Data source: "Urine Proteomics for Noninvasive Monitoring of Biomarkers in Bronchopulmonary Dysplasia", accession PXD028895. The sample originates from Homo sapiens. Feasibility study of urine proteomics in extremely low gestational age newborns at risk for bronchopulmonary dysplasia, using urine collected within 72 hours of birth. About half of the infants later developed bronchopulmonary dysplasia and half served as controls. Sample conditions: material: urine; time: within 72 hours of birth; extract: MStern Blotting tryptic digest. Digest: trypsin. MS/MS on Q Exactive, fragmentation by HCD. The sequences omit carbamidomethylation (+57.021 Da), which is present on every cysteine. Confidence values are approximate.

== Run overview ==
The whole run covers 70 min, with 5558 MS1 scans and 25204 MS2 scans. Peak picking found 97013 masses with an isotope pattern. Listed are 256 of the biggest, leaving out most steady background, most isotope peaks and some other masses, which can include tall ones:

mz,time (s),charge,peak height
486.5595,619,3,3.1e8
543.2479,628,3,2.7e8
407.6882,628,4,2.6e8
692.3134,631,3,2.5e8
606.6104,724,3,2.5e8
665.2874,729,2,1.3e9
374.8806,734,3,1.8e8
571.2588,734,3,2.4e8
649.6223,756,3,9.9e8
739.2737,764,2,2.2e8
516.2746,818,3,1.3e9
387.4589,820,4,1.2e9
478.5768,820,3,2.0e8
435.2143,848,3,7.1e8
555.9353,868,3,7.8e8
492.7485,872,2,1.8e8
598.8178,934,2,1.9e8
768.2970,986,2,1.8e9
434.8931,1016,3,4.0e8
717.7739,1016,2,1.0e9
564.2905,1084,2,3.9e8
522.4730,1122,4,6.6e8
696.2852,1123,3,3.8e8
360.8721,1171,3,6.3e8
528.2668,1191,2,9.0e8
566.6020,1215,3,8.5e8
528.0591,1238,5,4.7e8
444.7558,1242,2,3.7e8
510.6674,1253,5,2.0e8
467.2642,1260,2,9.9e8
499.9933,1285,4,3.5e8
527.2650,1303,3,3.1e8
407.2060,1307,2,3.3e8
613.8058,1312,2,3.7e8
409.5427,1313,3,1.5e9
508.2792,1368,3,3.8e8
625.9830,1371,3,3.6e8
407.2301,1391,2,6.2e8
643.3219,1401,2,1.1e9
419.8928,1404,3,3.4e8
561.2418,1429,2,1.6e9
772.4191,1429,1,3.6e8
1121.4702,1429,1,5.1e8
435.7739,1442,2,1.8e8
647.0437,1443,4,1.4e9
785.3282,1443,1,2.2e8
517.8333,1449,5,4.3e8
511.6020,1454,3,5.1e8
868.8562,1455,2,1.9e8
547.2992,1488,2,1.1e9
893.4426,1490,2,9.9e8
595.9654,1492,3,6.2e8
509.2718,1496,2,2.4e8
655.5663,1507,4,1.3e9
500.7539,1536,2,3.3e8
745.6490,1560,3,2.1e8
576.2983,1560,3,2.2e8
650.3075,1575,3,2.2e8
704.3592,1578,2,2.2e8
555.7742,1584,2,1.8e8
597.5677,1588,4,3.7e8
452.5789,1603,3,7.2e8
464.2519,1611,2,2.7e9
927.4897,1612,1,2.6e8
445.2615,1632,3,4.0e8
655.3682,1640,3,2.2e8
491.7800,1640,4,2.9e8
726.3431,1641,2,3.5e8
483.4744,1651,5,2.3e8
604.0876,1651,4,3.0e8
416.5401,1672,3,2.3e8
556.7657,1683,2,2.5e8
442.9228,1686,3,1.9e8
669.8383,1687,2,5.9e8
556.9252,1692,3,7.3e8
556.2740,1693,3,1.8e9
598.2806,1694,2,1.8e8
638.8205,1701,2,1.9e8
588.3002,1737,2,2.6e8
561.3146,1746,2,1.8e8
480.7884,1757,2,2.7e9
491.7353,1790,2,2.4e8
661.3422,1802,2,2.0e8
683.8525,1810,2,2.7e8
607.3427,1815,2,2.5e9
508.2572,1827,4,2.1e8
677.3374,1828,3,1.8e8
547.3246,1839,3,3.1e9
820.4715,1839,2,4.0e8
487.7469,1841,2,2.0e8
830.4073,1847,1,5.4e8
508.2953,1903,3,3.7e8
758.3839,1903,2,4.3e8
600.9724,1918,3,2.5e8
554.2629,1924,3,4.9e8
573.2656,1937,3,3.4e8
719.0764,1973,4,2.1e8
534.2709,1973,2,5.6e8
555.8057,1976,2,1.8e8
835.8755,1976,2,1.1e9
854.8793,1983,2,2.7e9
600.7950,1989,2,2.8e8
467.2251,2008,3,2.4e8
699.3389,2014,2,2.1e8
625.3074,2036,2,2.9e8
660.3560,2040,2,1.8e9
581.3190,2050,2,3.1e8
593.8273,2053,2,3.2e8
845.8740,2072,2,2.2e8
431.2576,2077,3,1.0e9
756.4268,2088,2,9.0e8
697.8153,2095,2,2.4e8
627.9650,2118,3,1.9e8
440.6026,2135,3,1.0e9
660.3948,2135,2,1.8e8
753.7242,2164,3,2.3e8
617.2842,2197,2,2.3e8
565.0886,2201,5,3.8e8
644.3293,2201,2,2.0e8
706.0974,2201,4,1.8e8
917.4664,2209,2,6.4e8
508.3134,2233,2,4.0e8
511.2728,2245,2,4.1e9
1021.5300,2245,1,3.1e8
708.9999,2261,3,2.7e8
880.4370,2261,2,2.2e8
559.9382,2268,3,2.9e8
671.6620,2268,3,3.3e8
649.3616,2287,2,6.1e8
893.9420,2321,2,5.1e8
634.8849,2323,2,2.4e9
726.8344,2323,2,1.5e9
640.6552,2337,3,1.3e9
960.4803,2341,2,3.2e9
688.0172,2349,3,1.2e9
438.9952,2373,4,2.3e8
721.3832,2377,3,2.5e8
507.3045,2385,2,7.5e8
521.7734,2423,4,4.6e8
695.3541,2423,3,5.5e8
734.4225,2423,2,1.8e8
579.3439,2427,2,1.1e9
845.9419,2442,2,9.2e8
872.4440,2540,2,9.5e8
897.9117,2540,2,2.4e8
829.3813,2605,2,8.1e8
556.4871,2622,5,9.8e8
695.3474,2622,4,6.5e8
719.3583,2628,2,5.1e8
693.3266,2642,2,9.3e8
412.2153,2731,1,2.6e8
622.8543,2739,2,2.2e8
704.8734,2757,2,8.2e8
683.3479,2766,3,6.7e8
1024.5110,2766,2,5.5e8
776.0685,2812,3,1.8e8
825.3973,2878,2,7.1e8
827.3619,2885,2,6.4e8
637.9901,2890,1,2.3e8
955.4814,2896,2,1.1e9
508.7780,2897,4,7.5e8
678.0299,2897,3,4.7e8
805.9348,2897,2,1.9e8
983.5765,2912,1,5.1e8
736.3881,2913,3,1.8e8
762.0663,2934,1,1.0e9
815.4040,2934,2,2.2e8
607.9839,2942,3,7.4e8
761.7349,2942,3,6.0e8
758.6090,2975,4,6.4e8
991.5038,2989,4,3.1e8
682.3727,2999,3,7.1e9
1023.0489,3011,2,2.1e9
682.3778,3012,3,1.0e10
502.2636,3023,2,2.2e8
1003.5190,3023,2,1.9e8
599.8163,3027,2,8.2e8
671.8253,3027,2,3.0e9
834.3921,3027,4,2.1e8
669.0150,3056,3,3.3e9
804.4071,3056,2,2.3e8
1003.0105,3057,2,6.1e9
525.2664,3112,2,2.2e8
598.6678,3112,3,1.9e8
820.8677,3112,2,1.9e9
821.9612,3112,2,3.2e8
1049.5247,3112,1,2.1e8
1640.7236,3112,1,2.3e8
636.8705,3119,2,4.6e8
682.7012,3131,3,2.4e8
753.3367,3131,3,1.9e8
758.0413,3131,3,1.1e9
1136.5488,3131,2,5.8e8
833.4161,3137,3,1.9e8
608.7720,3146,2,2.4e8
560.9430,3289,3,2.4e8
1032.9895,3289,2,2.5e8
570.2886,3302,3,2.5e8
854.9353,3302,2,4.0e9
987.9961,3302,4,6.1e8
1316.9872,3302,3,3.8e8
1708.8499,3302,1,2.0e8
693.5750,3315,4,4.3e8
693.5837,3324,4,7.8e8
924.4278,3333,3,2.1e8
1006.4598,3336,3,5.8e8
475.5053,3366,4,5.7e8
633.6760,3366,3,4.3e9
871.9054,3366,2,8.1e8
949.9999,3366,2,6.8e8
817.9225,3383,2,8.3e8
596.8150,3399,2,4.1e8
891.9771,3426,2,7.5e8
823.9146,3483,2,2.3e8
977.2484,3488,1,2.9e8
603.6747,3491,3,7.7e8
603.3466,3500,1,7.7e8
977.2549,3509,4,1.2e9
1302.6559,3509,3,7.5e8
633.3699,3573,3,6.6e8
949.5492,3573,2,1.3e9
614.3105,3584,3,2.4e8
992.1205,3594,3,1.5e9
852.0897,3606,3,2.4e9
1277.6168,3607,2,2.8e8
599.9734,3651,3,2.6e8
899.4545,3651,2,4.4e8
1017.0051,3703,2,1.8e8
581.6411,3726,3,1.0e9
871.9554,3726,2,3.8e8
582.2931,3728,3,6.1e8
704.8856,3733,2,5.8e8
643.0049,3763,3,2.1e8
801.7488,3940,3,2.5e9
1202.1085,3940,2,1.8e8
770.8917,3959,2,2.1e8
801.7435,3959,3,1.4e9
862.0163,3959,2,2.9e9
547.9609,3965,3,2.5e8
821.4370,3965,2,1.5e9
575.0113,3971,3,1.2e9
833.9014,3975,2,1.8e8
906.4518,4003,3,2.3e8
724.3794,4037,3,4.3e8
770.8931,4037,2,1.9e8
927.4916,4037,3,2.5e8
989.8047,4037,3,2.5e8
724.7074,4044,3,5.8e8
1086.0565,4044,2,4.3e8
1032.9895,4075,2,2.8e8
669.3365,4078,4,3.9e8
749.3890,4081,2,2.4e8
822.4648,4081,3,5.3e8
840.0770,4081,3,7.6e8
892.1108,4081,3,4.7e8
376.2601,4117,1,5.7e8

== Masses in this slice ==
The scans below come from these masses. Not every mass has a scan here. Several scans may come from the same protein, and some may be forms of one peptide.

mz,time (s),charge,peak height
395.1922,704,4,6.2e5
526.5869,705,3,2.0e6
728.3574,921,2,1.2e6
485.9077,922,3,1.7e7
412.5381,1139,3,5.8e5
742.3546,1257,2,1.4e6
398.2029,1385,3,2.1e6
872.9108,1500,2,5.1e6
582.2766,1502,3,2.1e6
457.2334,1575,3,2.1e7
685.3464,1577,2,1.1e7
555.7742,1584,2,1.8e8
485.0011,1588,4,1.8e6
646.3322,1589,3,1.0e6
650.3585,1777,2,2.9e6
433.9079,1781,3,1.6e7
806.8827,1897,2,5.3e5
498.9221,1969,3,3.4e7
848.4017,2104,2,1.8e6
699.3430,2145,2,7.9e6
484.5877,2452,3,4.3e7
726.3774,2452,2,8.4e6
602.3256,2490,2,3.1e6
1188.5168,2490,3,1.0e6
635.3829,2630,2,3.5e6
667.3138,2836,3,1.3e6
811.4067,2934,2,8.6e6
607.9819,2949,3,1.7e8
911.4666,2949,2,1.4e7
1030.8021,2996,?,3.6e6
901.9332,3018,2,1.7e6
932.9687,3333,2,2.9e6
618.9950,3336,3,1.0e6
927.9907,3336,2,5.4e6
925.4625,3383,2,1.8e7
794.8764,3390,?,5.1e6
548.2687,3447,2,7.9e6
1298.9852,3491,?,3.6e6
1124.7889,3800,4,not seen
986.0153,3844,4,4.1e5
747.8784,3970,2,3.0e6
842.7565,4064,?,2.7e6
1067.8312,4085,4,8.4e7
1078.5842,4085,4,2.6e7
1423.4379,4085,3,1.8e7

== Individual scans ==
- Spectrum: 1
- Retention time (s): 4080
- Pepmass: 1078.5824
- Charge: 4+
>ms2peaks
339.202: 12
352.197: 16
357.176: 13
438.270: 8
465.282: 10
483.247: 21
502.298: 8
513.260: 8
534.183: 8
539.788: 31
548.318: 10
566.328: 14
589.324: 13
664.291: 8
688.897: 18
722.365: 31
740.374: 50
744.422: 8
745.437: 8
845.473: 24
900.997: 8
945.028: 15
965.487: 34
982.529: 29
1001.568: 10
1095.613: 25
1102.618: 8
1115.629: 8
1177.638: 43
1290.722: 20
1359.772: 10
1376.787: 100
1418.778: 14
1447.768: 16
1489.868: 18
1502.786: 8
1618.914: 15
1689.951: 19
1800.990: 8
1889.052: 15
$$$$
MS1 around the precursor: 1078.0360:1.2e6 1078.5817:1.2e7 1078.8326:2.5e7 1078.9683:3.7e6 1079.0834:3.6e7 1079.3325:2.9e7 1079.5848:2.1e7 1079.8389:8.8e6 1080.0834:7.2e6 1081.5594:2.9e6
Ranked matches: none found

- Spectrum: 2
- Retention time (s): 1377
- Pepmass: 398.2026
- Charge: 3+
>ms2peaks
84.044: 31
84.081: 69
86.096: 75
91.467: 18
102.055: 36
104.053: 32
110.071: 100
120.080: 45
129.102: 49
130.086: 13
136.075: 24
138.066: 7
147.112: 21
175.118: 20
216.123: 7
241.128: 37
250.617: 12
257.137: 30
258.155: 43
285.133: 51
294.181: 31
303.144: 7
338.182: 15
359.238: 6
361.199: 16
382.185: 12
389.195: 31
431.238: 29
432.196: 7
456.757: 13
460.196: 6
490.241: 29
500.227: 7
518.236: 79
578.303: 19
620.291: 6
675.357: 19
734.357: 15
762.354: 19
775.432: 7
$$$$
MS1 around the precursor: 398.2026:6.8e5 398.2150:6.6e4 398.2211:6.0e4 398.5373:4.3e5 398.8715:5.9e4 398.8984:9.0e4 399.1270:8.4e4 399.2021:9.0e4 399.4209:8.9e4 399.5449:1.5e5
Ranked matches:
1. TRMEPFHFK (99%)
Source protein: Plasma protease C1 inhibitor (SERPING1, P05155)
Annotated peaks: 147.112 y1 | 294.181 y2 | 431.238 y3 | 216.123 y3++ | 578.303 y4 | 675.357 y5 | 338.182 y5++ | 258.155 b2 | 389.195 b3 | 518.236 b4 | 762.354 b6 | 129.102 y1-H2O | 130.086 y1-NH3 | 241.128 b2-NH3 | 500.227 b4-H2O | 250.617 b4-H2O++ | 361.199 a3 | 490.241 a4 | 734.357 a6 | 257.137 int(FH-CO) | 285.133 int(FH) | 382.185 int(PFH) | 84.044 immonium E-H2O | 84.081 immonium K-NH3 | 102.055 immonium E | 104.053 immonium M | 110.071 immonium H | 120.080 immonium F

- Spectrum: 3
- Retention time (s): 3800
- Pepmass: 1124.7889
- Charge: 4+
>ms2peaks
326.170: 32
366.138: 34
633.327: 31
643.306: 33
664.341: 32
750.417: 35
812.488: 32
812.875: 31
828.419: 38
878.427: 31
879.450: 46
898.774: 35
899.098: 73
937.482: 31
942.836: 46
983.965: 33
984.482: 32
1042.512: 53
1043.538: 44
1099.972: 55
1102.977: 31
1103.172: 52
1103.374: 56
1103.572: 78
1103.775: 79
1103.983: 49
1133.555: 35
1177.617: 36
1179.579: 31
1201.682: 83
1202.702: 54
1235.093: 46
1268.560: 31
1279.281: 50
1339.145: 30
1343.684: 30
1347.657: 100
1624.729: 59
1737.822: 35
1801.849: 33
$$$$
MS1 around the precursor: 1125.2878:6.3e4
Ranked matches:
1. SPIDTFPTDPIKESSWPQGFGQLTQLGMEQHYELGEYIR at M+1 (45%)
2. SPIDTFPTDPIKESSWPQ[Deamidated]GFGQLTQLGMEQHYELGEYIR (5%)
Either deamidation, or the instrument picked a heavier isotope.
Source protein: Prostatic acid phosphatase (ACP3, P15309), if the peptide is right
Annotated peaks (first sequence): 750.417 y6 | 879.450 y7 | 1042.512 y8 | 1179.579 y9 | 1624.729 y13 | 812.875 y13++ | 1737.822 y14 | 983.965 y16++ | 1235.093 y21++ | 1347.657 y23++ | 898.774 y23+++ | 1801.849 b16 | 1339.145 y23-NH3++ | 643.306 b6-H2O | 326.170 int(PID)

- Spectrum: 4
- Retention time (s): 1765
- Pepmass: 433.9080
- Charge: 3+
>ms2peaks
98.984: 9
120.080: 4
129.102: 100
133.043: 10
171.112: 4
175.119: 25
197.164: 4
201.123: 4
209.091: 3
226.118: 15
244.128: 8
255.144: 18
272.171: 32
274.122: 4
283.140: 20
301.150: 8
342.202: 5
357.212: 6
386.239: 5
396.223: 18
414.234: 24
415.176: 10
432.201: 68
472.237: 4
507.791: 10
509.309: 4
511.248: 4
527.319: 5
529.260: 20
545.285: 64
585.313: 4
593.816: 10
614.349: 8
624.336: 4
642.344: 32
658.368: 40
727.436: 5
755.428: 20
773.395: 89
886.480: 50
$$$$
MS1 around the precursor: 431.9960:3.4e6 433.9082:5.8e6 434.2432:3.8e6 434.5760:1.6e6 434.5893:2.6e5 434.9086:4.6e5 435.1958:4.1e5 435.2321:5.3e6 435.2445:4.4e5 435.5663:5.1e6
Ranked matches:
1. IGDKLDIICPR (99%)
Source protein: Ephrin-B1 (EFNB1, P98172)
Annotated peaks: 175.119 y1 | 272.171 y2 | 432.201 y3 | 545.285 y4 | 658.368 y5 | 773.395 y6 | 886.480 y7 | 507.791 y8++ | 593.816 y10++ | 171.112 b2 | 414.234 b4 | 527.319 b5 | 642.344 b6 | 755.428 b7 | 255.144 y2-NH3 | 415.176 y3-NH3 | 396.223 b4-H2O | 509.309 b5-H2O | 624.336 b6-H2O | 386.239 a4 | 614.349 a6 | 727.436 a7 | 244.128 int(DK) | 274.122 int(IC) | 301.150 int(GDK) | 342.202 int(LDI) | 357.212 int(DKL) | 472.237 int(DKLD) | 133.043 immonium C(cam)

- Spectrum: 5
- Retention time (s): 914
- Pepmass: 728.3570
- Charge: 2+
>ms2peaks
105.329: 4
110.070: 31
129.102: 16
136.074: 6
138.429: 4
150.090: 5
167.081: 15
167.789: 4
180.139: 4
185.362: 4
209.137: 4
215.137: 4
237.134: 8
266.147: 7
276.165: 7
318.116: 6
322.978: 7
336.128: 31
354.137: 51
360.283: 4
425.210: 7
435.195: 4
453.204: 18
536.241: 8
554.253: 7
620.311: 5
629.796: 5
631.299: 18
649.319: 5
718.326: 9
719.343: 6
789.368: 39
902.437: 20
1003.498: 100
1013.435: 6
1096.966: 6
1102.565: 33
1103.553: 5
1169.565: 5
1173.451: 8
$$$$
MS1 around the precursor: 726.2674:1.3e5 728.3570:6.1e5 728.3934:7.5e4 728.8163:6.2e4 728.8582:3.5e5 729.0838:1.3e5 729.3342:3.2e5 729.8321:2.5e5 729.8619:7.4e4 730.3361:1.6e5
Ranked matches:
1. ESHVTLASPEETR (99%)
Source protein: Vasorin (VASN, Q6EMK4)
Annotated peaks: 276.165 y2 | 631.299 y5 | 718.326 y6 | 789.368 y7 | 1003.498 y9 | 1102.565 y10 | 620.311 y11++ | 354.137 b3 | 453.204 b4 | 554.253 b5 | 336.128 b3-H2O | 435.195 b4-H2O | 536.241 b5-H2O | 649.319 b6-H2O | 425.210 a4 | 719.343 precursor-H2O++ | 209.137 int(HV-CO) | 215.137 int(TL) | 237.134 int(HV) | 110.070 immonium H

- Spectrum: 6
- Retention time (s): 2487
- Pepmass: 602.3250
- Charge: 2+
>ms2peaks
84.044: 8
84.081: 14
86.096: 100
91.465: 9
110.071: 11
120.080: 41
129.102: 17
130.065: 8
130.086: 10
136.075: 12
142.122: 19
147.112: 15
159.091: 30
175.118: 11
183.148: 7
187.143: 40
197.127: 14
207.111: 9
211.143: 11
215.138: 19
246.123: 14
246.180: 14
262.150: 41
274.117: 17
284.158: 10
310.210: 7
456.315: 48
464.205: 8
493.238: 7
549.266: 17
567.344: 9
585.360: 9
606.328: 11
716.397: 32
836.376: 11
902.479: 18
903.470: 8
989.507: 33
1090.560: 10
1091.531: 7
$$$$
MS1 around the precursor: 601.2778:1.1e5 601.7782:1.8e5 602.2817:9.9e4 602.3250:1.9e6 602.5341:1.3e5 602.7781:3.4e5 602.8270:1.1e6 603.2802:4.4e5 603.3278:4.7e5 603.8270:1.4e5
Ranked matches:
1. ITSWMEPIVK (99%)
Source protein: Phosphatidylethanolamine-binding protein 4 (PEBP4, Q96S96)
Annotated peaks: 147.112 y1 | 246.180 y2 | 456.315 y4 | 585.360 y5 | 716.397 y6 | 902.479 y7 | 989.507 y8 | 1090.560 y9 | 215.138 b2 | 129.102 y1-H2O | 130.086 y1-NH3 | 567.344 y5-H2O | 197.127 b2-H2O | 284.158 b3-H2O | 187.143 a2 | 183.148 int(PI-CO) | 211.143 int(PI) | 246.123 int(SW-CO) | 274.117 int(SW) | 310.210 int(PIV) | 84.044 immonium E-H2O | 84.081 immonium K-NH3 | 86.096 immonium L/I | 159.091 immonium W

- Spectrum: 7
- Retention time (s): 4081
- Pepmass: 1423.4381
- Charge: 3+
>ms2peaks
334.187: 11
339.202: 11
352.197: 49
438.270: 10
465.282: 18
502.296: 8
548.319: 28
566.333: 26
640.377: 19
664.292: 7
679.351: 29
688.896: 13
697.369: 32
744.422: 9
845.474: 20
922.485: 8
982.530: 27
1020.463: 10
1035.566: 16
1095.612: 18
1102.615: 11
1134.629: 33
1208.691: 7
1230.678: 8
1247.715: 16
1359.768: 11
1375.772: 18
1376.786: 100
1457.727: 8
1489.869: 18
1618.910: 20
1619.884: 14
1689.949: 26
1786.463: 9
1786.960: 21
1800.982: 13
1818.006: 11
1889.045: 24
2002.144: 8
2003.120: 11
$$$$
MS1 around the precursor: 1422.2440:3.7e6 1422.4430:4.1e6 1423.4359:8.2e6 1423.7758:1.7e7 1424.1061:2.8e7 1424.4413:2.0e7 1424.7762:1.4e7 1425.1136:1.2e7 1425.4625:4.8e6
Ranked matches:
1. TIHLTMPQLVLQGSYDLQDLLAQAELPAILHTELNLQK (99%)
Source protein: Angiotensinogen (AGT, P01019)
Annotated peaks: 502.296 y4 | 744.422 y6 | 845.474 y7 | 982.530 y8 | 1095.612 y9 | 1208.691 y10 | 640.377 y11++ | 1376.786 y12 | 688.896 y12++ | 1489.869 y13 | 1618.910 y14 | 1689.949 y15 | 1818.006 y16 | 1889.045 y17 | 2002.144 y18 | 1786.463 y32++ | 352.197 b3 | 465.282 b4 | 566.333 b5 | 697.369 b6 | 922.485 b8 | 1035.566 b9 | 1134.629 b10 | 1247.715 b11 | 1375.772 b12 | 1359.768 y12-NH3 | 1800.982 y16-NH3 | 334.187 b3-H2O | 679.351 b6-H2O | 1230.678 b11-NH3 | 339.202 int(PQL) | 438.270 int(PQLV) | 1786.960 y32++ 13C

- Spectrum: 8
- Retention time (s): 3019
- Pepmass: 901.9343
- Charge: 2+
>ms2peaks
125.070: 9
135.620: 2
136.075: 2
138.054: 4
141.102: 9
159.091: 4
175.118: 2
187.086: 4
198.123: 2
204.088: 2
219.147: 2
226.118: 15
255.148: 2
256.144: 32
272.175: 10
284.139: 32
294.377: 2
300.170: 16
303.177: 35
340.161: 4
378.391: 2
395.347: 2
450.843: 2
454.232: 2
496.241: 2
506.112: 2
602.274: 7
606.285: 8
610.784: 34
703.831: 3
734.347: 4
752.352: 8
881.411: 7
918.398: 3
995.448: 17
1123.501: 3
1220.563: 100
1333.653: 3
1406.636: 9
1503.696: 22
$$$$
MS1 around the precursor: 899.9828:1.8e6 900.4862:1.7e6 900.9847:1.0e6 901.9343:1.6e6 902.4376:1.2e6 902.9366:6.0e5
Ranked matches:
1. LWPWPQNFQTSDQR (99%)
Source protein: Beta-hexosaminidase subunit alpha (HEXA, P06865)
Annotated peaks: 175.118 y1 | 303.177 y2 | 606.285 y5 | 734.347 y6 | 881.411 y7 | 995.448 y8 | 1123.501 y9 | 1220.563 y10 | 610.784 y10++ | 1406.636 y11 | 703.831 y11++ | 1503.696 y12 | 752.352 y12++ | 300.170 b2 | 602.274 y10-NH3++ | 272.175 a2 | 198.123 int(PQ-CO) | 226.118 int(PQ) | 256.144 int(WP-CO) | 284.139 int(WP) | 340.161 int(PQN) | 159.091 immonium W

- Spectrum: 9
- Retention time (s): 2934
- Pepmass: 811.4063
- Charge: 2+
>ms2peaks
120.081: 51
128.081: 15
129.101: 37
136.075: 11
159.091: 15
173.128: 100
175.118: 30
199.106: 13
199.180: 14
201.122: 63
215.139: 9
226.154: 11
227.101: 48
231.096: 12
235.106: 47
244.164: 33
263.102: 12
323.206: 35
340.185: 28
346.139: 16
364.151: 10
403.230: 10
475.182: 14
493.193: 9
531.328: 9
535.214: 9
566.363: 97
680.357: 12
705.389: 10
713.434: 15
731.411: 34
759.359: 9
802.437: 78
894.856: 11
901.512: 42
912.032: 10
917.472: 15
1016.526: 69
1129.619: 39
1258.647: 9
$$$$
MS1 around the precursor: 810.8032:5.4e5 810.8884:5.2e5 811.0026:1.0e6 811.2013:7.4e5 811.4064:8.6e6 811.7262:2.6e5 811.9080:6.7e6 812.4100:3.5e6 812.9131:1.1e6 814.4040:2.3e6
Ranked matches:
1. DFTELDVAAEKIDR (99%)
Source protein: Angiotensinogen (AGT, P01019)
Annotated peaks: 175.118 y1 | 403.230 y3 | 531.328 y4 | 731.411 y6 | 802.437 y7 | 901.512 y8 | 1016.526 y9 | 1129.619 y10 | 1258.647 y11 | 680.357 y12++ | 263.102 b2 | 364.151 b3 | 493.193 b4 | 346.139 b3-H2O | 475.182 b4-H2O | 235.106 a2 | 231.096 int(TE) | 120.081 immonium F

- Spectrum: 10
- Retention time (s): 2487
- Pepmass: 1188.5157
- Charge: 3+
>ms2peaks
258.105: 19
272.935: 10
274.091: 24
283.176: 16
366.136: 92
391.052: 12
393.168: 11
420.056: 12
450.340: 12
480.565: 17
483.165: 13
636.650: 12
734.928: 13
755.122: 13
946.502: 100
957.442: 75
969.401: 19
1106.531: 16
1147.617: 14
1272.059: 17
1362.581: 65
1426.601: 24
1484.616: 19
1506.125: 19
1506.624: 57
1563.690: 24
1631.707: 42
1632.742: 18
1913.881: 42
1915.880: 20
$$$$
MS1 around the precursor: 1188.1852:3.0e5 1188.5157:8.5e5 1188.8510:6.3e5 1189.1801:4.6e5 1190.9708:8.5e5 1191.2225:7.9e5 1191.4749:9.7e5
Ranked matches: none found

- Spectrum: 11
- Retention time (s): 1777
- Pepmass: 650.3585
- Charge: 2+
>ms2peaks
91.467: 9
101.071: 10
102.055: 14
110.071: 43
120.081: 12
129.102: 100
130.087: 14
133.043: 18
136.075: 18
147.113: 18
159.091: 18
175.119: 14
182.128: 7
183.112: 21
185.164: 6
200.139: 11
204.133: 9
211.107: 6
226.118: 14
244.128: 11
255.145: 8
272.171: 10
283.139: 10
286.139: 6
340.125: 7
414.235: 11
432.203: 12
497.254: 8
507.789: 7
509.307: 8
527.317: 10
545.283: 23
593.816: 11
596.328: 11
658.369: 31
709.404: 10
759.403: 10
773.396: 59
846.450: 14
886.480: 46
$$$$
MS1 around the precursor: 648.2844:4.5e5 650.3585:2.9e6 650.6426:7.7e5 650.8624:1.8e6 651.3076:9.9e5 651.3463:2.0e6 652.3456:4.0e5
Same neutral mass as scan 4, in a different charge state and at about the same time. The peaks in common include that scan's y2, y3, y4, y5, y6, y7, y8++ and y10++.
Ranked matches:
1. IGDKLDIICPR (99%)
Source protein: Ephrin-B1 (EFNB1, P98172)
Annotated peaks: 175.119 y1 | 272.171 y2 | 432.203 y3 | 545.283 y4 | 658.369 y5 | 773.396 y6 | 886.480 y7 | 507.789 y8++ | 593.816 y10++ | 286.139 b3 | 414.235 b4 | 527.317 b5 | 255.145 y2-NH3 | 509.307 b5-H2O | 133.043 immonium C(cam)

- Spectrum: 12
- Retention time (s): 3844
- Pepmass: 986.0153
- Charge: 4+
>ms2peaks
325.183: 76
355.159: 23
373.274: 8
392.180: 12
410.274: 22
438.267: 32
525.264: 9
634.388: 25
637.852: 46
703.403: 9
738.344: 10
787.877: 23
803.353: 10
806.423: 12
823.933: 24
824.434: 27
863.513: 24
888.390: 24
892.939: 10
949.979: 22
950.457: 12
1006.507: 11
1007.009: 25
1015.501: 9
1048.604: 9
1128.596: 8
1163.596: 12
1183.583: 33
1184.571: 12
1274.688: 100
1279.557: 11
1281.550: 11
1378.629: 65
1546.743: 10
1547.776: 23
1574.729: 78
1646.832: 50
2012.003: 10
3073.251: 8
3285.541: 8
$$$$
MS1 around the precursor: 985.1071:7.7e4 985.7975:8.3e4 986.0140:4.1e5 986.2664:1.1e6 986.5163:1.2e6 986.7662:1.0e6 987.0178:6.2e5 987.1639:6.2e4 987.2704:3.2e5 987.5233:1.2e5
Ranked matches:
1. IYDPNNNRYEVPVPLNIPSVPSSTPEGQLYDVLIK (90%)
Source protein: Maltase-glucoamylase (MGAM, O43451)
Annotated peaks: 373.274 y3 | 863.513 y7 | 1048.604 y9 | 1274.688 y11 | 637.852 y11++ | 1646.832 y15 | 823.933 y15++ | 392.180 b3 | 1279.557 b10 | 1378.629 b11 | 738.344 b12++ | 1574.729 b13 | 787.877 b13++ | 892.939 b15++ | 949.979 b16++ | 2012.003 b17 | 1006.507 b17++ | 1546.743 a13 | 325.183 int(PLN) | 438.267 int(PLNI) | 525.264 int(PEGQL) | 634.388 int(PVPLNI) | 824.434 y15++ 13C | 1007.009 b17++ 13C

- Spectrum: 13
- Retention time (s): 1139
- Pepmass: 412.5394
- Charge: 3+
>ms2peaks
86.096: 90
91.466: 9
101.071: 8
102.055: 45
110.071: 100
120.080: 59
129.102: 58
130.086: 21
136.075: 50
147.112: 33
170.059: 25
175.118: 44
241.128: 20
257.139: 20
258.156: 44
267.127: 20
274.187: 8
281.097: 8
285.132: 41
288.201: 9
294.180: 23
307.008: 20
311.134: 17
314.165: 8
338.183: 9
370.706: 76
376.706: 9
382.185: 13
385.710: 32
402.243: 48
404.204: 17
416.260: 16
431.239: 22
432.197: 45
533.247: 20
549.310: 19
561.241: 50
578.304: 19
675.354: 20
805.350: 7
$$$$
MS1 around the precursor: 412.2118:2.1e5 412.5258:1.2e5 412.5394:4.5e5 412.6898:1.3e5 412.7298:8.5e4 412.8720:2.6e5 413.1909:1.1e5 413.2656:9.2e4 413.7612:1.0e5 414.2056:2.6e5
Ranked matches: no confident match

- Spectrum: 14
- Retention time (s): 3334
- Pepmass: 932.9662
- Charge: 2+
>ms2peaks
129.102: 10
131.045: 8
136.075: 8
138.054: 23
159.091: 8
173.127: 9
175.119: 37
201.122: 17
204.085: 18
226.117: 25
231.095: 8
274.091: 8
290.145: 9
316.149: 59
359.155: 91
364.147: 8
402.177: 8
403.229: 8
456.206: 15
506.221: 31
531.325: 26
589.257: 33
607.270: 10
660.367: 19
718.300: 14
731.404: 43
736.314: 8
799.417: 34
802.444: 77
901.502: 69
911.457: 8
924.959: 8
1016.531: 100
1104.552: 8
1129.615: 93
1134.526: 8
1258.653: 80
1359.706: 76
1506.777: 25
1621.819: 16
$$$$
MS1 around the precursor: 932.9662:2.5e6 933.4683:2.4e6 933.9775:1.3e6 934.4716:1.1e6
Compared with scan 9, this peptide measures about 243.12 Da heavier. Shared peaks include scan 9's y3, y4, y6, y7, y8, y9, y10 and y11. Shifted by that mass: that scan's b2 to 506.221 (b4 here), b3 to 607.270 (b5 here), b4 to 736.314 (b6 here).
Ranked matches:
1. [Carbamyl]-SLDFTELDVAAEKIDR (90%)
Source protein: Angiotensinogen (AGT, P01019)
Annotated peaks: 175.119 y1 | 290.145 y2 | 403.229 y3 | 531.325 y4 | 660.367 y5 | 731.404 y6 | 802.444 y7 | 901.502 y8 | 1016.531 y9 | 1129.615 y10 | 1258.653 y11 | 1359.706 y12 | 1506.777 y13 | 1621.819 y14 | 131.045 b1 | 359.155 b3 | 506.221 b4 | 607.270 b5 | 736.314 b6 | 1134.526 b10 | 226.117 b2-H2O | 589.257 b5-H2O | 718.300 b6-H2O | 231.095 int(TE) | 364.147 int(DFT)

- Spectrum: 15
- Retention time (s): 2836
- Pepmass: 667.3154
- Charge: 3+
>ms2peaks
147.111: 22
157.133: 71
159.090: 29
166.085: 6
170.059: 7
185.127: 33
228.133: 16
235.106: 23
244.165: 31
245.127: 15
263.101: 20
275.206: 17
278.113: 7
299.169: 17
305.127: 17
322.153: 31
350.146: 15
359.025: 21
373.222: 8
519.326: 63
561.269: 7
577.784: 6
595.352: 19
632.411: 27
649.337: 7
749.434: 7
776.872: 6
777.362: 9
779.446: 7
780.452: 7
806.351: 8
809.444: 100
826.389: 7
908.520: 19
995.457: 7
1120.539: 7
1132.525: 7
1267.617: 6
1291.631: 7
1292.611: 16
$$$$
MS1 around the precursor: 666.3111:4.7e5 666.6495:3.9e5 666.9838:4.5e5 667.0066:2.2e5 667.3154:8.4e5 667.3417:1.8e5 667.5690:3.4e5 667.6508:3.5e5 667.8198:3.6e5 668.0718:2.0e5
Ranked matches:
1. ALFDFN[Deamidated]GNDEEDLPFKK (60%)
2. ALFDFNGN[Deamidated]DEEDLPFKK (35%)
These differ only in where the modification sits.
Source protein: Adapter molecule crk (CRK, P46108)
Annotated peaks (first sequence): 147.111 y1 | 275.206 y2 | 519.326 y4 | 632.411 y5 | 1120.539 y9 | 1291.631 y11 | 777.362 y13++ | 185.127 b2 | 157.133 a2 | 373.222 int(PFK)

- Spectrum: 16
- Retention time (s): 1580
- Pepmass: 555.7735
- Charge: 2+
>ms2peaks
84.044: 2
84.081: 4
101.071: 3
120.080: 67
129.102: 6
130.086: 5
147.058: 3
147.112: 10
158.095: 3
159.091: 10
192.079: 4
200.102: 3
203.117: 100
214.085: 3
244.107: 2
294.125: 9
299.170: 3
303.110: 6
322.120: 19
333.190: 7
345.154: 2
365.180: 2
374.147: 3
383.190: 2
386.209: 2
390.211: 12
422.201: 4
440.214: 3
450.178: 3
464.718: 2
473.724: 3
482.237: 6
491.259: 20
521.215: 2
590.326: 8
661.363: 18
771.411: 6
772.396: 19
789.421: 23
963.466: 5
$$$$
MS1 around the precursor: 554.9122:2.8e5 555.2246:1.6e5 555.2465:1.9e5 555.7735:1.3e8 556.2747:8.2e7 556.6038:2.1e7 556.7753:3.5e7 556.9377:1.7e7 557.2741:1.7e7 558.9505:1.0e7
Ranked matches: none found

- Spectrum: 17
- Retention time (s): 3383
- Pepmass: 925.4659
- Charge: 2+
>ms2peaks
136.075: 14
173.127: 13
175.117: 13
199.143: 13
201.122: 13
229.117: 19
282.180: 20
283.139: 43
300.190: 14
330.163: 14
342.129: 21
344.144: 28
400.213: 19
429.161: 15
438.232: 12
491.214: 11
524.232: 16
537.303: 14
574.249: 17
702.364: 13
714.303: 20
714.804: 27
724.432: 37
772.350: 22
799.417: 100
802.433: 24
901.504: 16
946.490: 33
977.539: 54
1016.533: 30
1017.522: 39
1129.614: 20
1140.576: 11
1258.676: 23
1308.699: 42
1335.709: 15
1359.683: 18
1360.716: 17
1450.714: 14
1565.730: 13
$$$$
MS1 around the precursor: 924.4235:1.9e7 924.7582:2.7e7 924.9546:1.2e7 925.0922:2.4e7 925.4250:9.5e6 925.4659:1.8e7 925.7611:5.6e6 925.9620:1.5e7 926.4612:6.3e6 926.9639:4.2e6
Relative to scan 14, the neutral mass is about 15.00 Da lighter. Recurring here: scan 14's y1, y7, y8, y9, y10, y11 and y12. Shifted by that mass: scan 14's b3 to 344.144, b4 to 491.214.
Ranked matches:
1. S[Formyl]LDFTELDVAAEKIDR (55%)
2. [Formyl]-SLDFTELDVAAEKIDR (25%)
These differ only in where the modification sits.
Source protein: Angiotensinogen (AGT, P01019), if the peptide is right
Annotated peaks (first sequence): 175.117 y1 | 802.433 y7 | 901.504 y8 | 1016.533 y9 | 1129.614 y10 | 1258.676 y11 | 1359.683 y12 | 229.117 b2 | 344.144 b3 | 491.214 b4 | 574.249 b5-H2O | 201.122 a2

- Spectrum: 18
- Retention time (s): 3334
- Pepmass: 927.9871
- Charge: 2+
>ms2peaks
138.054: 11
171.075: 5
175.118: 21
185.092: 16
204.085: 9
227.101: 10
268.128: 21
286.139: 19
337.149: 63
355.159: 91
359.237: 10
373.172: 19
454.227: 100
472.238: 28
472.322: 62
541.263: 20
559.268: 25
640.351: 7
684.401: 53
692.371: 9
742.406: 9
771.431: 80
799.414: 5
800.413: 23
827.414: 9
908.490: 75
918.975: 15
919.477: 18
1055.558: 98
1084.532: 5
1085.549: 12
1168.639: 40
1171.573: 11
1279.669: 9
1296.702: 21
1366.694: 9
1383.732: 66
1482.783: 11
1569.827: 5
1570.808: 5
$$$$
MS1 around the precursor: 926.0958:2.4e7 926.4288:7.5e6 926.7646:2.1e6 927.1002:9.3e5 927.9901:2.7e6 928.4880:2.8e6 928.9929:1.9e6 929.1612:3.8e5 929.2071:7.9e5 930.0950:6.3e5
Ranked matches:
1. [Formyl]-GVTSVSQIFHSPDLAIR (85%)
Source protein: Plasma protease C1 inhibitor (SERPING1, P05155)
Annotated peaks: 175.118 y1 | 359.237 y3 | 472.322 y4 | 684.401 y6 | 771.431 y7 | 908.490 y8 | 1055.558 y9 | 1168.639 y10 | 1296.702 y11 | 1383.732 y12 | 692.371 y12++ | 1482.783 y13 | 1569.827 y14 | 185.092 b2 | 286.139 b3 | 373.172 b4 | 472.238 b5 | 559.268 b6 | 800.413 b8 | 1084.532 b10 | 1171.573 b11 | 1279.669 y11-NH3 | 1366.694 y12-NH3 | 268.128 b3-H2O | 355.159 b4-H2O | 454.227 b5-H2O | 541.263 b6-H2O | 918.975 precursor-H2O++ | 919.477 precursor-NH3++

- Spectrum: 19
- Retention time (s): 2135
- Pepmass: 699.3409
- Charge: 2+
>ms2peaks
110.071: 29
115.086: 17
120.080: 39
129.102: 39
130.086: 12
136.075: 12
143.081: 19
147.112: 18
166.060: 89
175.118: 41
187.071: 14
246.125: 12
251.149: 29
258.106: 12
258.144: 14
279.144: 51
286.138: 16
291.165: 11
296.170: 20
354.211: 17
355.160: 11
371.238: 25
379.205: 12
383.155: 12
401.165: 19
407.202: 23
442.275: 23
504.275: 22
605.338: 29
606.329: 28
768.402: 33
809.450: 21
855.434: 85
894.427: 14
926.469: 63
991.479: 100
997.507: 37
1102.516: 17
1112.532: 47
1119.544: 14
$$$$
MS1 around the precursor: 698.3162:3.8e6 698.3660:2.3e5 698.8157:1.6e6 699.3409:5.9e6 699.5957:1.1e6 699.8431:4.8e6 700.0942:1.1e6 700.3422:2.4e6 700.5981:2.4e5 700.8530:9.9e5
Ranked matches:
1. [Formyl]-HIQPGAFDTLDR (35%)
Source protein: Vasorin (VASN, Q6EMK4), if the peptide is right
Annotated peaks: 175.118 y1 | 504.275 y4 | 991.479 y9 | 1119.544 y10 | 166.060 b1 | 279.144 b2 | 407.202 b3 | 1102.516 y10-NH3 | 251.149 a2 | 379.205 a3 | 110.071 immonium H | 120.080 immonium F

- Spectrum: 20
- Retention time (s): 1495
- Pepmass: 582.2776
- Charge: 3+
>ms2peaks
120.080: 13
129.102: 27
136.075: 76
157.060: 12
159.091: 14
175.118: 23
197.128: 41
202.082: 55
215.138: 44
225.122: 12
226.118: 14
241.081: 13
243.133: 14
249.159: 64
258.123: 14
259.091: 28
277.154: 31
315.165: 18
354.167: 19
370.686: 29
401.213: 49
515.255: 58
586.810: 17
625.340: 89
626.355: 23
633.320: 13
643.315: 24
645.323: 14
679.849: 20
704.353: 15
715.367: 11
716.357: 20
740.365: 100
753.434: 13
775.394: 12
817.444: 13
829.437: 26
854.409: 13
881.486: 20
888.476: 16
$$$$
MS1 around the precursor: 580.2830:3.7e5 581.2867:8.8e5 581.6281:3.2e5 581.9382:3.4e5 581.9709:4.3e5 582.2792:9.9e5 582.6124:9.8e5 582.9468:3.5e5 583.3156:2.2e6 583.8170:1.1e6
Ranked matches:
1. EIEELYNNPQNPER (99%)
Source protein: Maltase-glucoamylase (MGAM, O43451)
Annotated peaks: 175.118 y1 | 401.213 y3 | 515.255 y4 | 643.315 y5 | 740.365 y6 | 370.686 y6++ | 854.409 y7 | 243.133 b2 | 225.122 b2-H2O | 354.167 b3-H2O | 215.138 a2 | 226.118 int(PQ) | 241.081 int(EE-H2O) | 249.159 int(LY-CO) | 259.091 int(EE) | 277.154 int(LY) | 136.075 immonium Y

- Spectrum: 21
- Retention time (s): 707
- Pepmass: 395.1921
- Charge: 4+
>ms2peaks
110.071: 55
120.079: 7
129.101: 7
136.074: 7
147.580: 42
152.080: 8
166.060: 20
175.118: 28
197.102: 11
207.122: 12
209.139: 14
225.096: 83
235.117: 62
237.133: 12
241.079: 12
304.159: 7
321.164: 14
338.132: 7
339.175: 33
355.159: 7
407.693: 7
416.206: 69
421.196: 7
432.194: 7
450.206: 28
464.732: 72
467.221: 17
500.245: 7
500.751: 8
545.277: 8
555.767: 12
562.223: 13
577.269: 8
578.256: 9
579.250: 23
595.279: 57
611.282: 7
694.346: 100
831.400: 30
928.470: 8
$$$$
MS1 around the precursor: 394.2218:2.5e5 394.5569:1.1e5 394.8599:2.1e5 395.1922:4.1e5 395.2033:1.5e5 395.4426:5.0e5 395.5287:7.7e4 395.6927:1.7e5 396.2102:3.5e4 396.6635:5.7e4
Ranked matches:
1. HSPQEAPHVQYER (99%)
Source protein: Ciliary neurotrophic factor receptor subunit alpha (CNTFR, P26992)
Annotated peaks: 175.118 y1 | 304.159 y2 | 467.221 y3 | 595.279 y4 | 694.346 y5 | 831.400 y6 | 416.206 y6++ | 464.732 y7++ | 500.245 y8++ | 225.096 b2 | 450.206 b4 | 579.250 b5 | 577.269 y4-H2O | 578.256 y4-NH3 | 407.693 y6-NH3++ | 555.767 y9-H2O++ | 432.194 b4-H2O | 562.223 b5-NH3 | 197.102 a2 | 207.122 int(PH-CO) | 209.139 int(HV-CO) | 235.117 int(PH) | 237.133 int(HV) | 355.159 int(PQE) | 110.071 immonium H | 136.074 immonium Y | 500.751 y8++ 13C

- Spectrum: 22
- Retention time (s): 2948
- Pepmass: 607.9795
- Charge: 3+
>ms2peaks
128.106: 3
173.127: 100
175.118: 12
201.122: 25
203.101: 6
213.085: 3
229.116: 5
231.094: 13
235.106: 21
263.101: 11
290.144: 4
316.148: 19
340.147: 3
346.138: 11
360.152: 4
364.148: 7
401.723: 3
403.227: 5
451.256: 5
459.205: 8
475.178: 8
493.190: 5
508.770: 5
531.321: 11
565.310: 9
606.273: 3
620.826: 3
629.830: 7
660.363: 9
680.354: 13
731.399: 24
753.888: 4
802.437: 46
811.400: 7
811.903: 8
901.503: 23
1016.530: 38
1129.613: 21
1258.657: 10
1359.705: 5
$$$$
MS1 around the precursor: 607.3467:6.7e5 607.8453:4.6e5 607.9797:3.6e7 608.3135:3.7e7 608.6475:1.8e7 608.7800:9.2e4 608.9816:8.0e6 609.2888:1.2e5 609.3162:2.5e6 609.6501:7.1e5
Against scan 14, the neutral mass is about 43.00 Da lighter. Shared peaks include scan 14's y5, y6, y7, y8, y9, y10, y11 and y12. Shifted by that mass: that scan's b3 to 316.148.
Ranked matches:
1. SLDFTELDVAAEKIDR (99%)
Source protein: Angiotensinogen (AGT, P01019)
Annotated peaks: 175.118 y1 | 290.144 y2 | 403.227 y3 | 531.321 y4 | 660.363 y5 | 731.399 y6 | 802.437 y7 | 401.723 y7++ | 901.503 y8 | 451.256 y8++ | 1016.530 y9 | 508.770 y9++ | 1129.613 y10 | 565.310 y10++ | 1258.657 y11 | 629.830 y11++ | 1359.705 y12 | 680.354 y12++ | 753.888 y13++ | 811.400 y14++ | 201.122 b2 | 316.148 b3 | 620.826 y11-H2O++ | 173.127 a2 | 203.101 int(TE-CO) | 213.085 int(TE-H2O) | 229.116 int(LD) | 231.094 int(TE) | 235.106 int(DF-CO) | 263.101 int(DF) | 346.138 int(DFT-H2O) | 364.148 int(DFT) | 459.205 int(TELD) | 493.190 int(DFTE) | 811.903 y14++ 13C

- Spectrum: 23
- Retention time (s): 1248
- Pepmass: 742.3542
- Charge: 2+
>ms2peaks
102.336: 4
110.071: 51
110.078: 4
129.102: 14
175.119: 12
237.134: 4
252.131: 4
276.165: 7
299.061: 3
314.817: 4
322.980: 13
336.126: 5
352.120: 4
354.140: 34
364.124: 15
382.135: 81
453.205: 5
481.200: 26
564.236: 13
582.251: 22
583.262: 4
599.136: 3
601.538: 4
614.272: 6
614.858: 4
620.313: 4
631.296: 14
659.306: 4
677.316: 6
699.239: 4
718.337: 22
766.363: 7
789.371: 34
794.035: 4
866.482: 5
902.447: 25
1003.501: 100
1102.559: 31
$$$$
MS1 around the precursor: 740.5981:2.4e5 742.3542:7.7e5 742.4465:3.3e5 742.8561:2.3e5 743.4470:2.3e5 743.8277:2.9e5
Relative to scan 5, this peptide measures about 27.99 Da heavier. Shared peaks include that scan's y2, y5, y6, y7, y9, y10 and y11++. Shifted by that mass: that scan's b3 to 382.135, b4 to 481.200, b5 to 582.251.
Ranked matches:
1. [Formyl]-ESHVTLASPEETR (85%)
2. ES[Formyl]HVTLASPEETR (5%)
These differ only in where the modification sits.
Source protein: Vasorin (VASN, Q6EMK4)
Annotated peaks (first sequence): 175.119 y1 | 276.165 y2 | 631.296 y5 | 718.337 y6 | 789.371 y7 | 902.447 y8 | 1003.501 y9 | 1102.559 y10 | 620.313 y11++ | 382.135 b3 | 481.200 b4 | 582.251 b5 | 766.363 b7 | 614.272 y5-NH3 | 364.124 b3-H2O | 564.236 b5-H2O | 677.316 b6-H2O | 354.140 a3 | 453.205 a4 | 237.134 int(HV) | 110.071 immonium H

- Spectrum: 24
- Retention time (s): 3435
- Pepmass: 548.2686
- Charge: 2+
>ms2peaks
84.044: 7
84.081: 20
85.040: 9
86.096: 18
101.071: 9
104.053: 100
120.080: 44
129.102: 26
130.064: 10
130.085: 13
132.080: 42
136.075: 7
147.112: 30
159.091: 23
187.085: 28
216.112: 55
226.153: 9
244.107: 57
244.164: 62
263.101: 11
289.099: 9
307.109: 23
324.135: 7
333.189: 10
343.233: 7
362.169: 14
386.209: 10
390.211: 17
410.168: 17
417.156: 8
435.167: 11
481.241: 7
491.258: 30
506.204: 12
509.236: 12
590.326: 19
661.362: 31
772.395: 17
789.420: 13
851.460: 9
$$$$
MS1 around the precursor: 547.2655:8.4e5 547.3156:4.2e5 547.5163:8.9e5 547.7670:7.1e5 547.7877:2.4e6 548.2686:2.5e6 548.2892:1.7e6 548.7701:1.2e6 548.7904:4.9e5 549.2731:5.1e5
Ranked matches:
1. [Formyl]-FMQAVTGWK (75%)
Source protein: Angiotensinogen (AGT, P01019), if the peptide is right
Annotated peaks: 147.112 y1 | 333.189 y2 | 390.211 y3 | 491.258 y4 | 590.326 y5 | 661.362 y6 | 789.420 y7 | 307.109 b2 | 435.167 b3 | 506.204 b4 | 129.102 y1-H2O | 130.085 y1-NH3 | 772.395 y7-NH3 | 386.209 y7-H2O++ | 289.099 b2-H2O | 417.156 b3-H2O | 216.112 int(GW-CO) | 244.107 int(GW) | 84.044 immonium Q-NH3 | 84.081 immonium K-NH3 | 101.071 immonium Q | 104.053 immonium M | 120.080 immonium F | 159.091 immonium W

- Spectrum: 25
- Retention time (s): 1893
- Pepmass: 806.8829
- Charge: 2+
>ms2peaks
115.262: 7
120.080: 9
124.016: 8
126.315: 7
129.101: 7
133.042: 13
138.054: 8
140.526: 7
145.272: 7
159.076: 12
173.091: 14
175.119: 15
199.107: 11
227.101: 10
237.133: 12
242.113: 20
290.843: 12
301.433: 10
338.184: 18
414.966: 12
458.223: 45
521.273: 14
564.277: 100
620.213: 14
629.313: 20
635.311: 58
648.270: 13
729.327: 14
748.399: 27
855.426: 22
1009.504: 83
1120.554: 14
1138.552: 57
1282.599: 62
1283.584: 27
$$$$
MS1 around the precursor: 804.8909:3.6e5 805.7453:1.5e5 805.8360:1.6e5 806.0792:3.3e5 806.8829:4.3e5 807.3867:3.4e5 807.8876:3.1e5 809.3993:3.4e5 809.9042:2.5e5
Ranked matches:
1. SATAGSEGGFLAPEYR (99%)
Source protein: Fibrillin-2 (FBN2, P35556)
Annotated peaks: 175.119 y1 | 338.184 y2 | 564.277 y4 | 635.311 y5 | 748.399 y6 | 1009.504 y9 | 1138.552 y10 | 1282.599 y12 | 159.076 b2 | 1120.554 y10-H2O | 242.113 b3-H2O | 173.091 int(AT) | 199.107 int(PE-CO) | 227.101 int(PE) | 120.080 immonium F

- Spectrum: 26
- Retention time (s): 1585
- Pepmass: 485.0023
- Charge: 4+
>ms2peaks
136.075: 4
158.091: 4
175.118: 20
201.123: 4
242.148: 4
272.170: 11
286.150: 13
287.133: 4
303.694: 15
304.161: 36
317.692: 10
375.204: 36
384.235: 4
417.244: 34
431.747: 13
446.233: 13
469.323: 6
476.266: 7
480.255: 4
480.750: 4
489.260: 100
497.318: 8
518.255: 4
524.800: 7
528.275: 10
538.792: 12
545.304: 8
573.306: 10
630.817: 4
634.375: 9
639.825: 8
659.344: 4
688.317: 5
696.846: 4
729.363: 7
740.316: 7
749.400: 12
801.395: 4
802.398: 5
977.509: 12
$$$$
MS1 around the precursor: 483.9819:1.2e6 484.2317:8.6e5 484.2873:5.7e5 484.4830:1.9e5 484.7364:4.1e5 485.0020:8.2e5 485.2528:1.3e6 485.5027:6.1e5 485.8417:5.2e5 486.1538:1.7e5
Ranked matches:
1. LRNLHDLDVSDNQLER (99%)
Source protein: Vasorin (VASN, Q6EMK4)
Annotated peaks: 175.118 y1 | 304.161 y2 | 417.244 y3 | 545.304 y4 | 659.344 y5 | 384.235 b3 | 497.318 b4 | 634.375 b5 | 317.692 b5++ | 749.400 b6 | 375.204 b6++ | 431.747 b7++ | 977.509 b8 | 489.260 b8++ | 538.792 b9++ | 639.825 b11++ | 696.846 b12++ | 158.091 y1-NH3 | 286.150 y2-H2O | 287.133 y2-NH3 | 528.275 y4-NH3 | 480.255 b8-H2O++ | 573.306 b10-H2O++ | 630.817 b11-H2O++ | 469.323 a4 | 242.148 int(QL)

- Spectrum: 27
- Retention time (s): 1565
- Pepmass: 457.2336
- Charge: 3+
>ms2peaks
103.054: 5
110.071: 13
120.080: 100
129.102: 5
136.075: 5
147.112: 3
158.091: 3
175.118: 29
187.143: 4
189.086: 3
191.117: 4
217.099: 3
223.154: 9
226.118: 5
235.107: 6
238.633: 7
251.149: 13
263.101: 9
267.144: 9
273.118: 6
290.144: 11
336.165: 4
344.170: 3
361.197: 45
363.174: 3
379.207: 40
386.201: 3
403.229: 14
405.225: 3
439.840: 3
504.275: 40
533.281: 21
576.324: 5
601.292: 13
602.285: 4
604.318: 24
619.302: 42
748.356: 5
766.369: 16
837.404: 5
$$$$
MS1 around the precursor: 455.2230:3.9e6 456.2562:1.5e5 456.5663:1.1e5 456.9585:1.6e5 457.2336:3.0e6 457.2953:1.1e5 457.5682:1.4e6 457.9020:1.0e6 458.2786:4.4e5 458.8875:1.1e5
Ranked matches:
1. HIQPGAFDTLDR (99%)
Source protein: Vasorin (VASN, Q6EMK4)
Annotated peaks: 175.118 y1 | 290.144 y2 | 403.229 y3 | 504.275 y4 | 619.302 y5 | 766.369 y6 | 837.404 y7 | 251.149 b2 | 379.207 b3 | 238.633 b4++ | 533.281 b5 | 267.144 b5++ | 604.318 b6 | 158.091 y1-NH3 | 273.118 y2-NH3 | 386.201 y3-NH3 | 601.292 y5-H2O | 748.356 y6-H2O | 361.197 b3-H2O | 223.154 a2 | 576.324 a6 | 226.118 int(QP) | 235.107 int(FD-CO) | 263.101 int(FD) | 110.071 immonium H | 120.080 immonium F

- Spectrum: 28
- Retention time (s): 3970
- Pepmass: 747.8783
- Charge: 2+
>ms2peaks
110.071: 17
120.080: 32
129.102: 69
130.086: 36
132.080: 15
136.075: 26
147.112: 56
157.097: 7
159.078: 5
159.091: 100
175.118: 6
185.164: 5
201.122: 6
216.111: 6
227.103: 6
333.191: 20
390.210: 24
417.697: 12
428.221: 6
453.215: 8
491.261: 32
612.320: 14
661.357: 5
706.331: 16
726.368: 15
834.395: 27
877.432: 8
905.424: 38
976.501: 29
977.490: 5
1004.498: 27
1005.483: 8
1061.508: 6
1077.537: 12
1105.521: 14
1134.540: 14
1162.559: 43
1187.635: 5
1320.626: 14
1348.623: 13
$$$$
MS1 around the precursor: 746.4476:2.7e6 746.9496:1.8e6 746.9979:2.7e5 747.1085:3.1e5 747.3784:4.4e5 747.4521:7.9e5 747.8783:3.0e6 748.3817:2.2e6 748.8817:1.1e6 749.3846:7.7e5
Ranked matches:
1. [Carbamyl]-IDRFMQAVTGWK (80%)
Source protein: Angiotensinogen (AGT, P01019), if the peptide is right
Annotated peaks: 147.112 y1 | 333.191 y2 | 390.210 y3 | 491.261 y4 | 661.357 y6 | 612.320 y10++ | 157.097 b1 | 428.221 b3 | 706.331 b5 | 834.395 b6 | 417.697 b6++ | 905.424 b7 | 453.215 b7++ | 1004.498 b8 | 1105.521 b9 | 1162.559 b10 | 1348.623 b11 | 130.086 y1-NH3 | 1320.626 y11-H2O | 129.102 a1 | 877.432 a7 | 976.501 a8 | 1077.537 a9 | 201.122 int(VT) | 120.080 immonium F | 159.091 immonium W

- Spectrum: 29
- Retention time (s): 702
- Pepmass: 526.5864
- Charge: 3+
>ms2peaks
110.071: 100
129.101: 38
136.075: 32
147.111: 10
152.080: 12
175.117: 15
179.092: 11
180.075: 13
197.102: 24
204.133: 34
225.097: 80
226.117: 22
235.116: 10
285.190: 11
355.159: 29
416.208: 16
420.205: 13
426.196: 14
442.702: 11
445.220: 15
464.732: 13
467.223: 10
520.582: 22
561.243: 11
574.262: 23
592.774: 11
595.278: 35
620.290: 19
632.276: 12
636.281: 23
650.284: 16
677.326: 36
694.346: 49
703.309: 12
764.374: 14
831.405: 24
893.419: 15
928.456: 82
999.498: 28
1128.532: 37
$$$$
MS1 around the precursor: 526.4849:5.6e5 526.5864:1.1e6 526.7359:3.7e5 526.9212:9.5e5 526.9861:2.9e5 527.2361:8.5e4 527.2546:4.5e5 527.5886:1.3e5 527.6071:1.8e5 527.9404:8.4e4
The same neutral mass as scan 21, in a different charge state and at about the same time. Recurring here: that scan's b2, y1, y3, y4, y5, y6, y6++ and y7++.
Ranked matches:
1. HSPQEAPHVQYER (99%)
Source protein: Ciliary neurotrophic factor receptor subunit alpha (CNTFR, P26992)
Annotated peaks: 175.117 y1 | 467.223 y3 | 595.278 y4 | 694.346 y5 | 831.405 y6 | 416.208 y6++ | 928.456 y7 | 464.732 y7++ | 999.498 y8 | 1128.532 y9 | 677.326 y11++ | 225.097 b2 | 650.284 b6 | 442.702 b8++ | 620.290 y10-NH3++ | 561.243 b5-H2O | 632.276 b6-H2O | 197.102 a2 | 520.582 precursor-H2O+++ | 226.117 int(PQ) | 235.116 int(PH) | 355.159 int(PQE) | 426.196 int(PQEA) | 110.071 immonium H | 136.075 immonium Y

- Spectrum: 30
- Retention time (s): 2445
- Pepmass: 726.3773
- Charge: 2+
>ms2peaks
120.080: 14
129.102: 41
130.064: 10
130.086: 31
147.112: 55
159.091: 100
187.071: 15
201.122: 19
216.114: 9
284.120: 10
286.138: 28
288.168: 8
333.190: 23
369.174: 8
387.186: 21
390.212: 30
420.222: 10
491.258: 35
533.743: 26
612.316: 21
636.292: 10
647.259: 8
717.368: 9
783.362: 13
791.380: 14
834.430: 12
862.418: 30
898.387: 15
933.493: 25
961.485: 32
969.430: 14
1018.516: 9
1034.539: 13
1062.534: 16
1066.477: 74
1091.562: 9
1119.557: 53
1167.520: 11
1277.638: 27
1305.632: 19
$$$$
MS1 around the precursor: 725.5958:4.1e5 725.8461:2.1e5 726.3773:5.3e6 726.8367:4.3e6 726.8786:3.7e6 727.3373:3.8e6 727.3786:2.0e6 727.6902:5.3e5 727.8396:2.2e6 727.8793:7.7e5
Ranked matches:
1. IDRFMQAVTGWK (99%)
Source protein: Angiotensinogen (AGT, P01019)
Annotated peaks: 147.112 y1 | 333.190 y2 | 390.212 y3 | 491.258 y4 | 612.316 y10++ | 791.380 b6 | 862.418 b7 | 961.485 b8 | 1062.534 b9 | 1119.557 b10 | 1305.632 b11 | 129.102 y1-H2O | 130.086 y1-NH3 | 387.186 b6-H2O++ | 201.122 a2 | 933.493 a8 | 1034.539 a9 | 1091.562 a10 | 1277.638 a11 | 717.368 precursor-H2O++ | 120.080 immonium F | 159.091 immonium W

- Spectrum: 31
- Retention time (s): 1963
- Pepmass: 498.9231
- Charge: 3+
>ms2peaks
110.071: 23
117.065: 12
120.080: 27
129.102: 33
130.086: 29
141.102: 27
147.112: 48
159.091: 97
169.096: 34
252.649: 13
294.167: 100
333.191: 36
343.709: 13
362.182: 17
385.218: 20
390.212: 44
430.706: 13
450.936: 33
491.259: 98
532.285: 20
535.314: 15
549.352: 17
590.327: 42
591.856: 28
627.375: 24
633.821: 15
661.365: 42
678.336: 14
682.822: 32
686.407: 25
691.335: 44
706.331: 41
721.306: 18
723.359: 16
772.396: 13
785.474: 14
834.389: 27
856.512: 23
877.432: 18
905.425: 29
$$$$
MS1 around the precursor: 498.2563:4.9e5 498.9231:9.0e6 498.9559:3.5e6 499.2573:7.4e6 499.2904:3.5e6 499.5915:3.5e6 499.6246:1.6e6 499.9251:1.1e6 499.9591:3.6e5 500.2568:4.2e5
Ranked matches: no reliable match

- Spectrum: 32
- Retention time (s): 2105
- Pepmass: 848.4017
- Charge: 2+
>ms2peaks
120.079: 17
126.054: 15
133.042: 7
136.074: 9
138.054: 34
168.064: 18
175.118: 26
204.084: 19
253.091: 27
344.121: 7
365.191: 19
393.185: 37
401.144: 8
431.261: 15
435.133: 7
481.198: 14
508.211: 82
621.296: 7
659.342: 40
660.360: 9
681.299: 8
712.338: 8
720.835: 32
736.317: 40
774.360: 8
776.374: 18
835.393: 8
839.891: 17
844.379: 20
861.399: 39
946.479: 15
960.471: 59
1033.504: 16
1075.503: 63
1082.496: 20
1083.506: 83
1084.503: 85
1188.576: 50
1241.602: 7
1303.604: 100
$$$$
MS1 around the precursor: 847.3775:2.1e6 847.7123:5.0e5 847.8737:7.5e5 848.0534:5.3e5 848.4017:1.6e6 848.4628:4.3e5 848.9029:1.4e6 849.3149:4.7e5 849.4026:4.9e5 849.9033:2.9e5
Compared with scan 26, this peptide measures about 241.19 Da lighter. Shared peaks include that scan's y1 and y5. Moved by the same mass: that scan's b5 to 393.185 (b3 here), b6 to 508.211 (b4 here), b8 to 736.317 (b6 here).
Ranked matches:
1. [Formyl]-NLHDLDVSDNQLER (85%)
Source protein: Vasorin (VASN, Q6EMK4)
Annotated peaks: 175.118 y1 | 659.342 y5 | 774.360 y6 | 861.399 y7 | 960.471 y8 | 1075.503 y9 | 1188.576 y10 | 1303.604 y11 | 720.835 y12++ | 393.185 b3 | 508.211 b4 | 621.296 b5 | 736.317 b6 | 835.393 b7 | 844.379 y7-NH3 | 365.191 a3 | 253.091 int(HD) | 481.198 int(HDLD)

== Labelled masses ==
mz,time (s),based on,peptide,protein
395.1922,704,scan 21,HSPQEAPHVQYER,CNTFR
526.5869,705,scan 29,HSPQEAPHVQYER,CNTFR
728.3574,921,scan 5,ESHVTLASPEETR,VASN
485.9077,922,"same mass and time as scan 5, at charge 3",ESHVTLASPEETR,VASN
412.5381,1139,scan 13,unassigned,-
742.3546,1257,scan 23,[Formyl]-ESHVTLASPEETR (site uncertain),VASN
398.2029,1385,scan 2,TRMEPFHFK,SERPING1
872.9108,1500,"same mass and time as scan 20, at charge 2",EIEELYNNPQNPER,MGAM
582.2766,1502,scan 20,EIEELYNNPQNPER,MGAM
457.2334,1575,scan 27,HIQPGAFDTLDR,VASN
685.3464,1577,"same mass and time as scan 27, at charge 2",HIQPGAFDTLDR,VASN
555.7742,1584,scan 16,unassigned,-
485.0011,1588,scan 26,LRNLHDLDVSDNQLER,VASN
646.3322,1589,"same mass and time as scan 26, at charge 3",LRNLHDLDVSDNQLER,VASN
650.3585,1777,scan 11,IGDKLDIICPR,EFNB1
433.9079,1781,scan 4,IGDKLDIICPR,EFNB1
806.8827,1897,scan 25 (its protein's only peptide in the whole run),SATAGSEGGFLAPEYR,FBN2 (rests on one peptide)
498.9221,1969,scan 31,unassigned,-
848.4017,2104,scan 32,[Formyl]-NLHDLDVSDNQLER,VASN
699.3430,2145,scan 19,[Formyl]-HIQPGAFDTLDR (only a guess),"VASN, if the peptide is right"
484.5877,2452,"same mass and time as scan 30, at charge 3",IDRFMQAVTGWK,AGT
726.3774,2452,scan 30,IDRFMQAVTGWK,AGT
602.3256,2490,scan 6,ITSWMEPIVK,PEBP4
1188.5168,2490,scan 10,unassigned,-
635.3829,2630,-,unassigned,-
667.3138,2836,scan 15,ALFDFN[Deamidated]GNDEEDLPFKK (site uncertain),CRK
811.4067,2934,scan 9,DFTELDVAAEKIDR,AGT
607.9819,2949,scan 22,SLDFTELDVAAEKIDR,AGT
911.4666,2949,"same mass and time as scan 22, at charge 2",SLDFTELDVAAEKIDR,AGT
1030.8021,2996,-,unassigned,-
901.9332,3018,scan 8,LWPWPQNFQTSDQR,HEXA
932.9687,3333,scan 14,[Carbamyl]-SLDFTELDVAAEKIDR,AGT
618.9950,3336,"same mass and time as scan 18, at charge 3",[Formyl]-GVTSVSQIFHSPDLAIR,SERPING1
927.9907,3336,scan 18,[Formyl]-GVTSVSQIFHSPDLAIR,SERPING1
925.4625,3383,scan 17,S[Formyl]LDFTELDVAAEKIDR (uncertain),"AGT, if the peptide is right"
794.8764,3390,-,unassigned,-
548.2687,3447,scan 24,[Formyl]-FMQAVTGWK (uncertain),"AGT, if the peptide is right"
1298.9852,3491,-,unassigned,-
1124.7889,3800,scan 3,SPIDTFPTDPIKESSWPQGFGQLTQLGMEQHYELGEYIR at M+1 (only a guess),"ACP3, if the peptide is right"
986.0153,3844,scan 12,IYDPNNNRYEVPVPLNIPSVPSSTPEGQLYDVLIK,MGAM
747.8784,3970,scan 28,[Carbamyl]-IDRFMQAVTGWK (uncertain),"AGT, if the peptide is right"
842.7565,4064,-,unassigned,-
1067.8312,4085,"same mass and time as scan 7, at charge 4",TIHLTMPQLVLQGSYDLQDLLAQAELPAILHTELNLQK,AGT
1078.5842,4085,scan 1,unassigned,-
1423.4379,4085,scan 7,TIHLTMPQLVLQGSYDLQDLLAQAELPAILHTELNLQK,AGT

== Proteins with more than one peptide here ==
- Scans 2 and 18: 2 peptides of Plasma protease C1 inhibitor (SERPING1, P05155). These scans cover residues 217-233 and 308-316 of its 500 residues.
- Scans 5, 23, 26, 27 and 32: 4 peptides of Vasorin (VASN, Q6EMK4). These scans cover residues 138-149, 215-230 and 315-327 of its 673 residues. Scan 19 may belong here too.
- Scans 7, 9, 14, 22 and 30: 4 peptides of Angiotensinogen (AGT, P01019). These scans cover residues 229-253 and 367-404 of its 476 residues. Scans 17, 24 and 28 may belong here too.
- Scans 12 and 20: 2 peptides of Maltase-glucoamylase (MGAM, O43451). These scans cover residues 1397-1410 and 1950-1984 of its 2753 residues.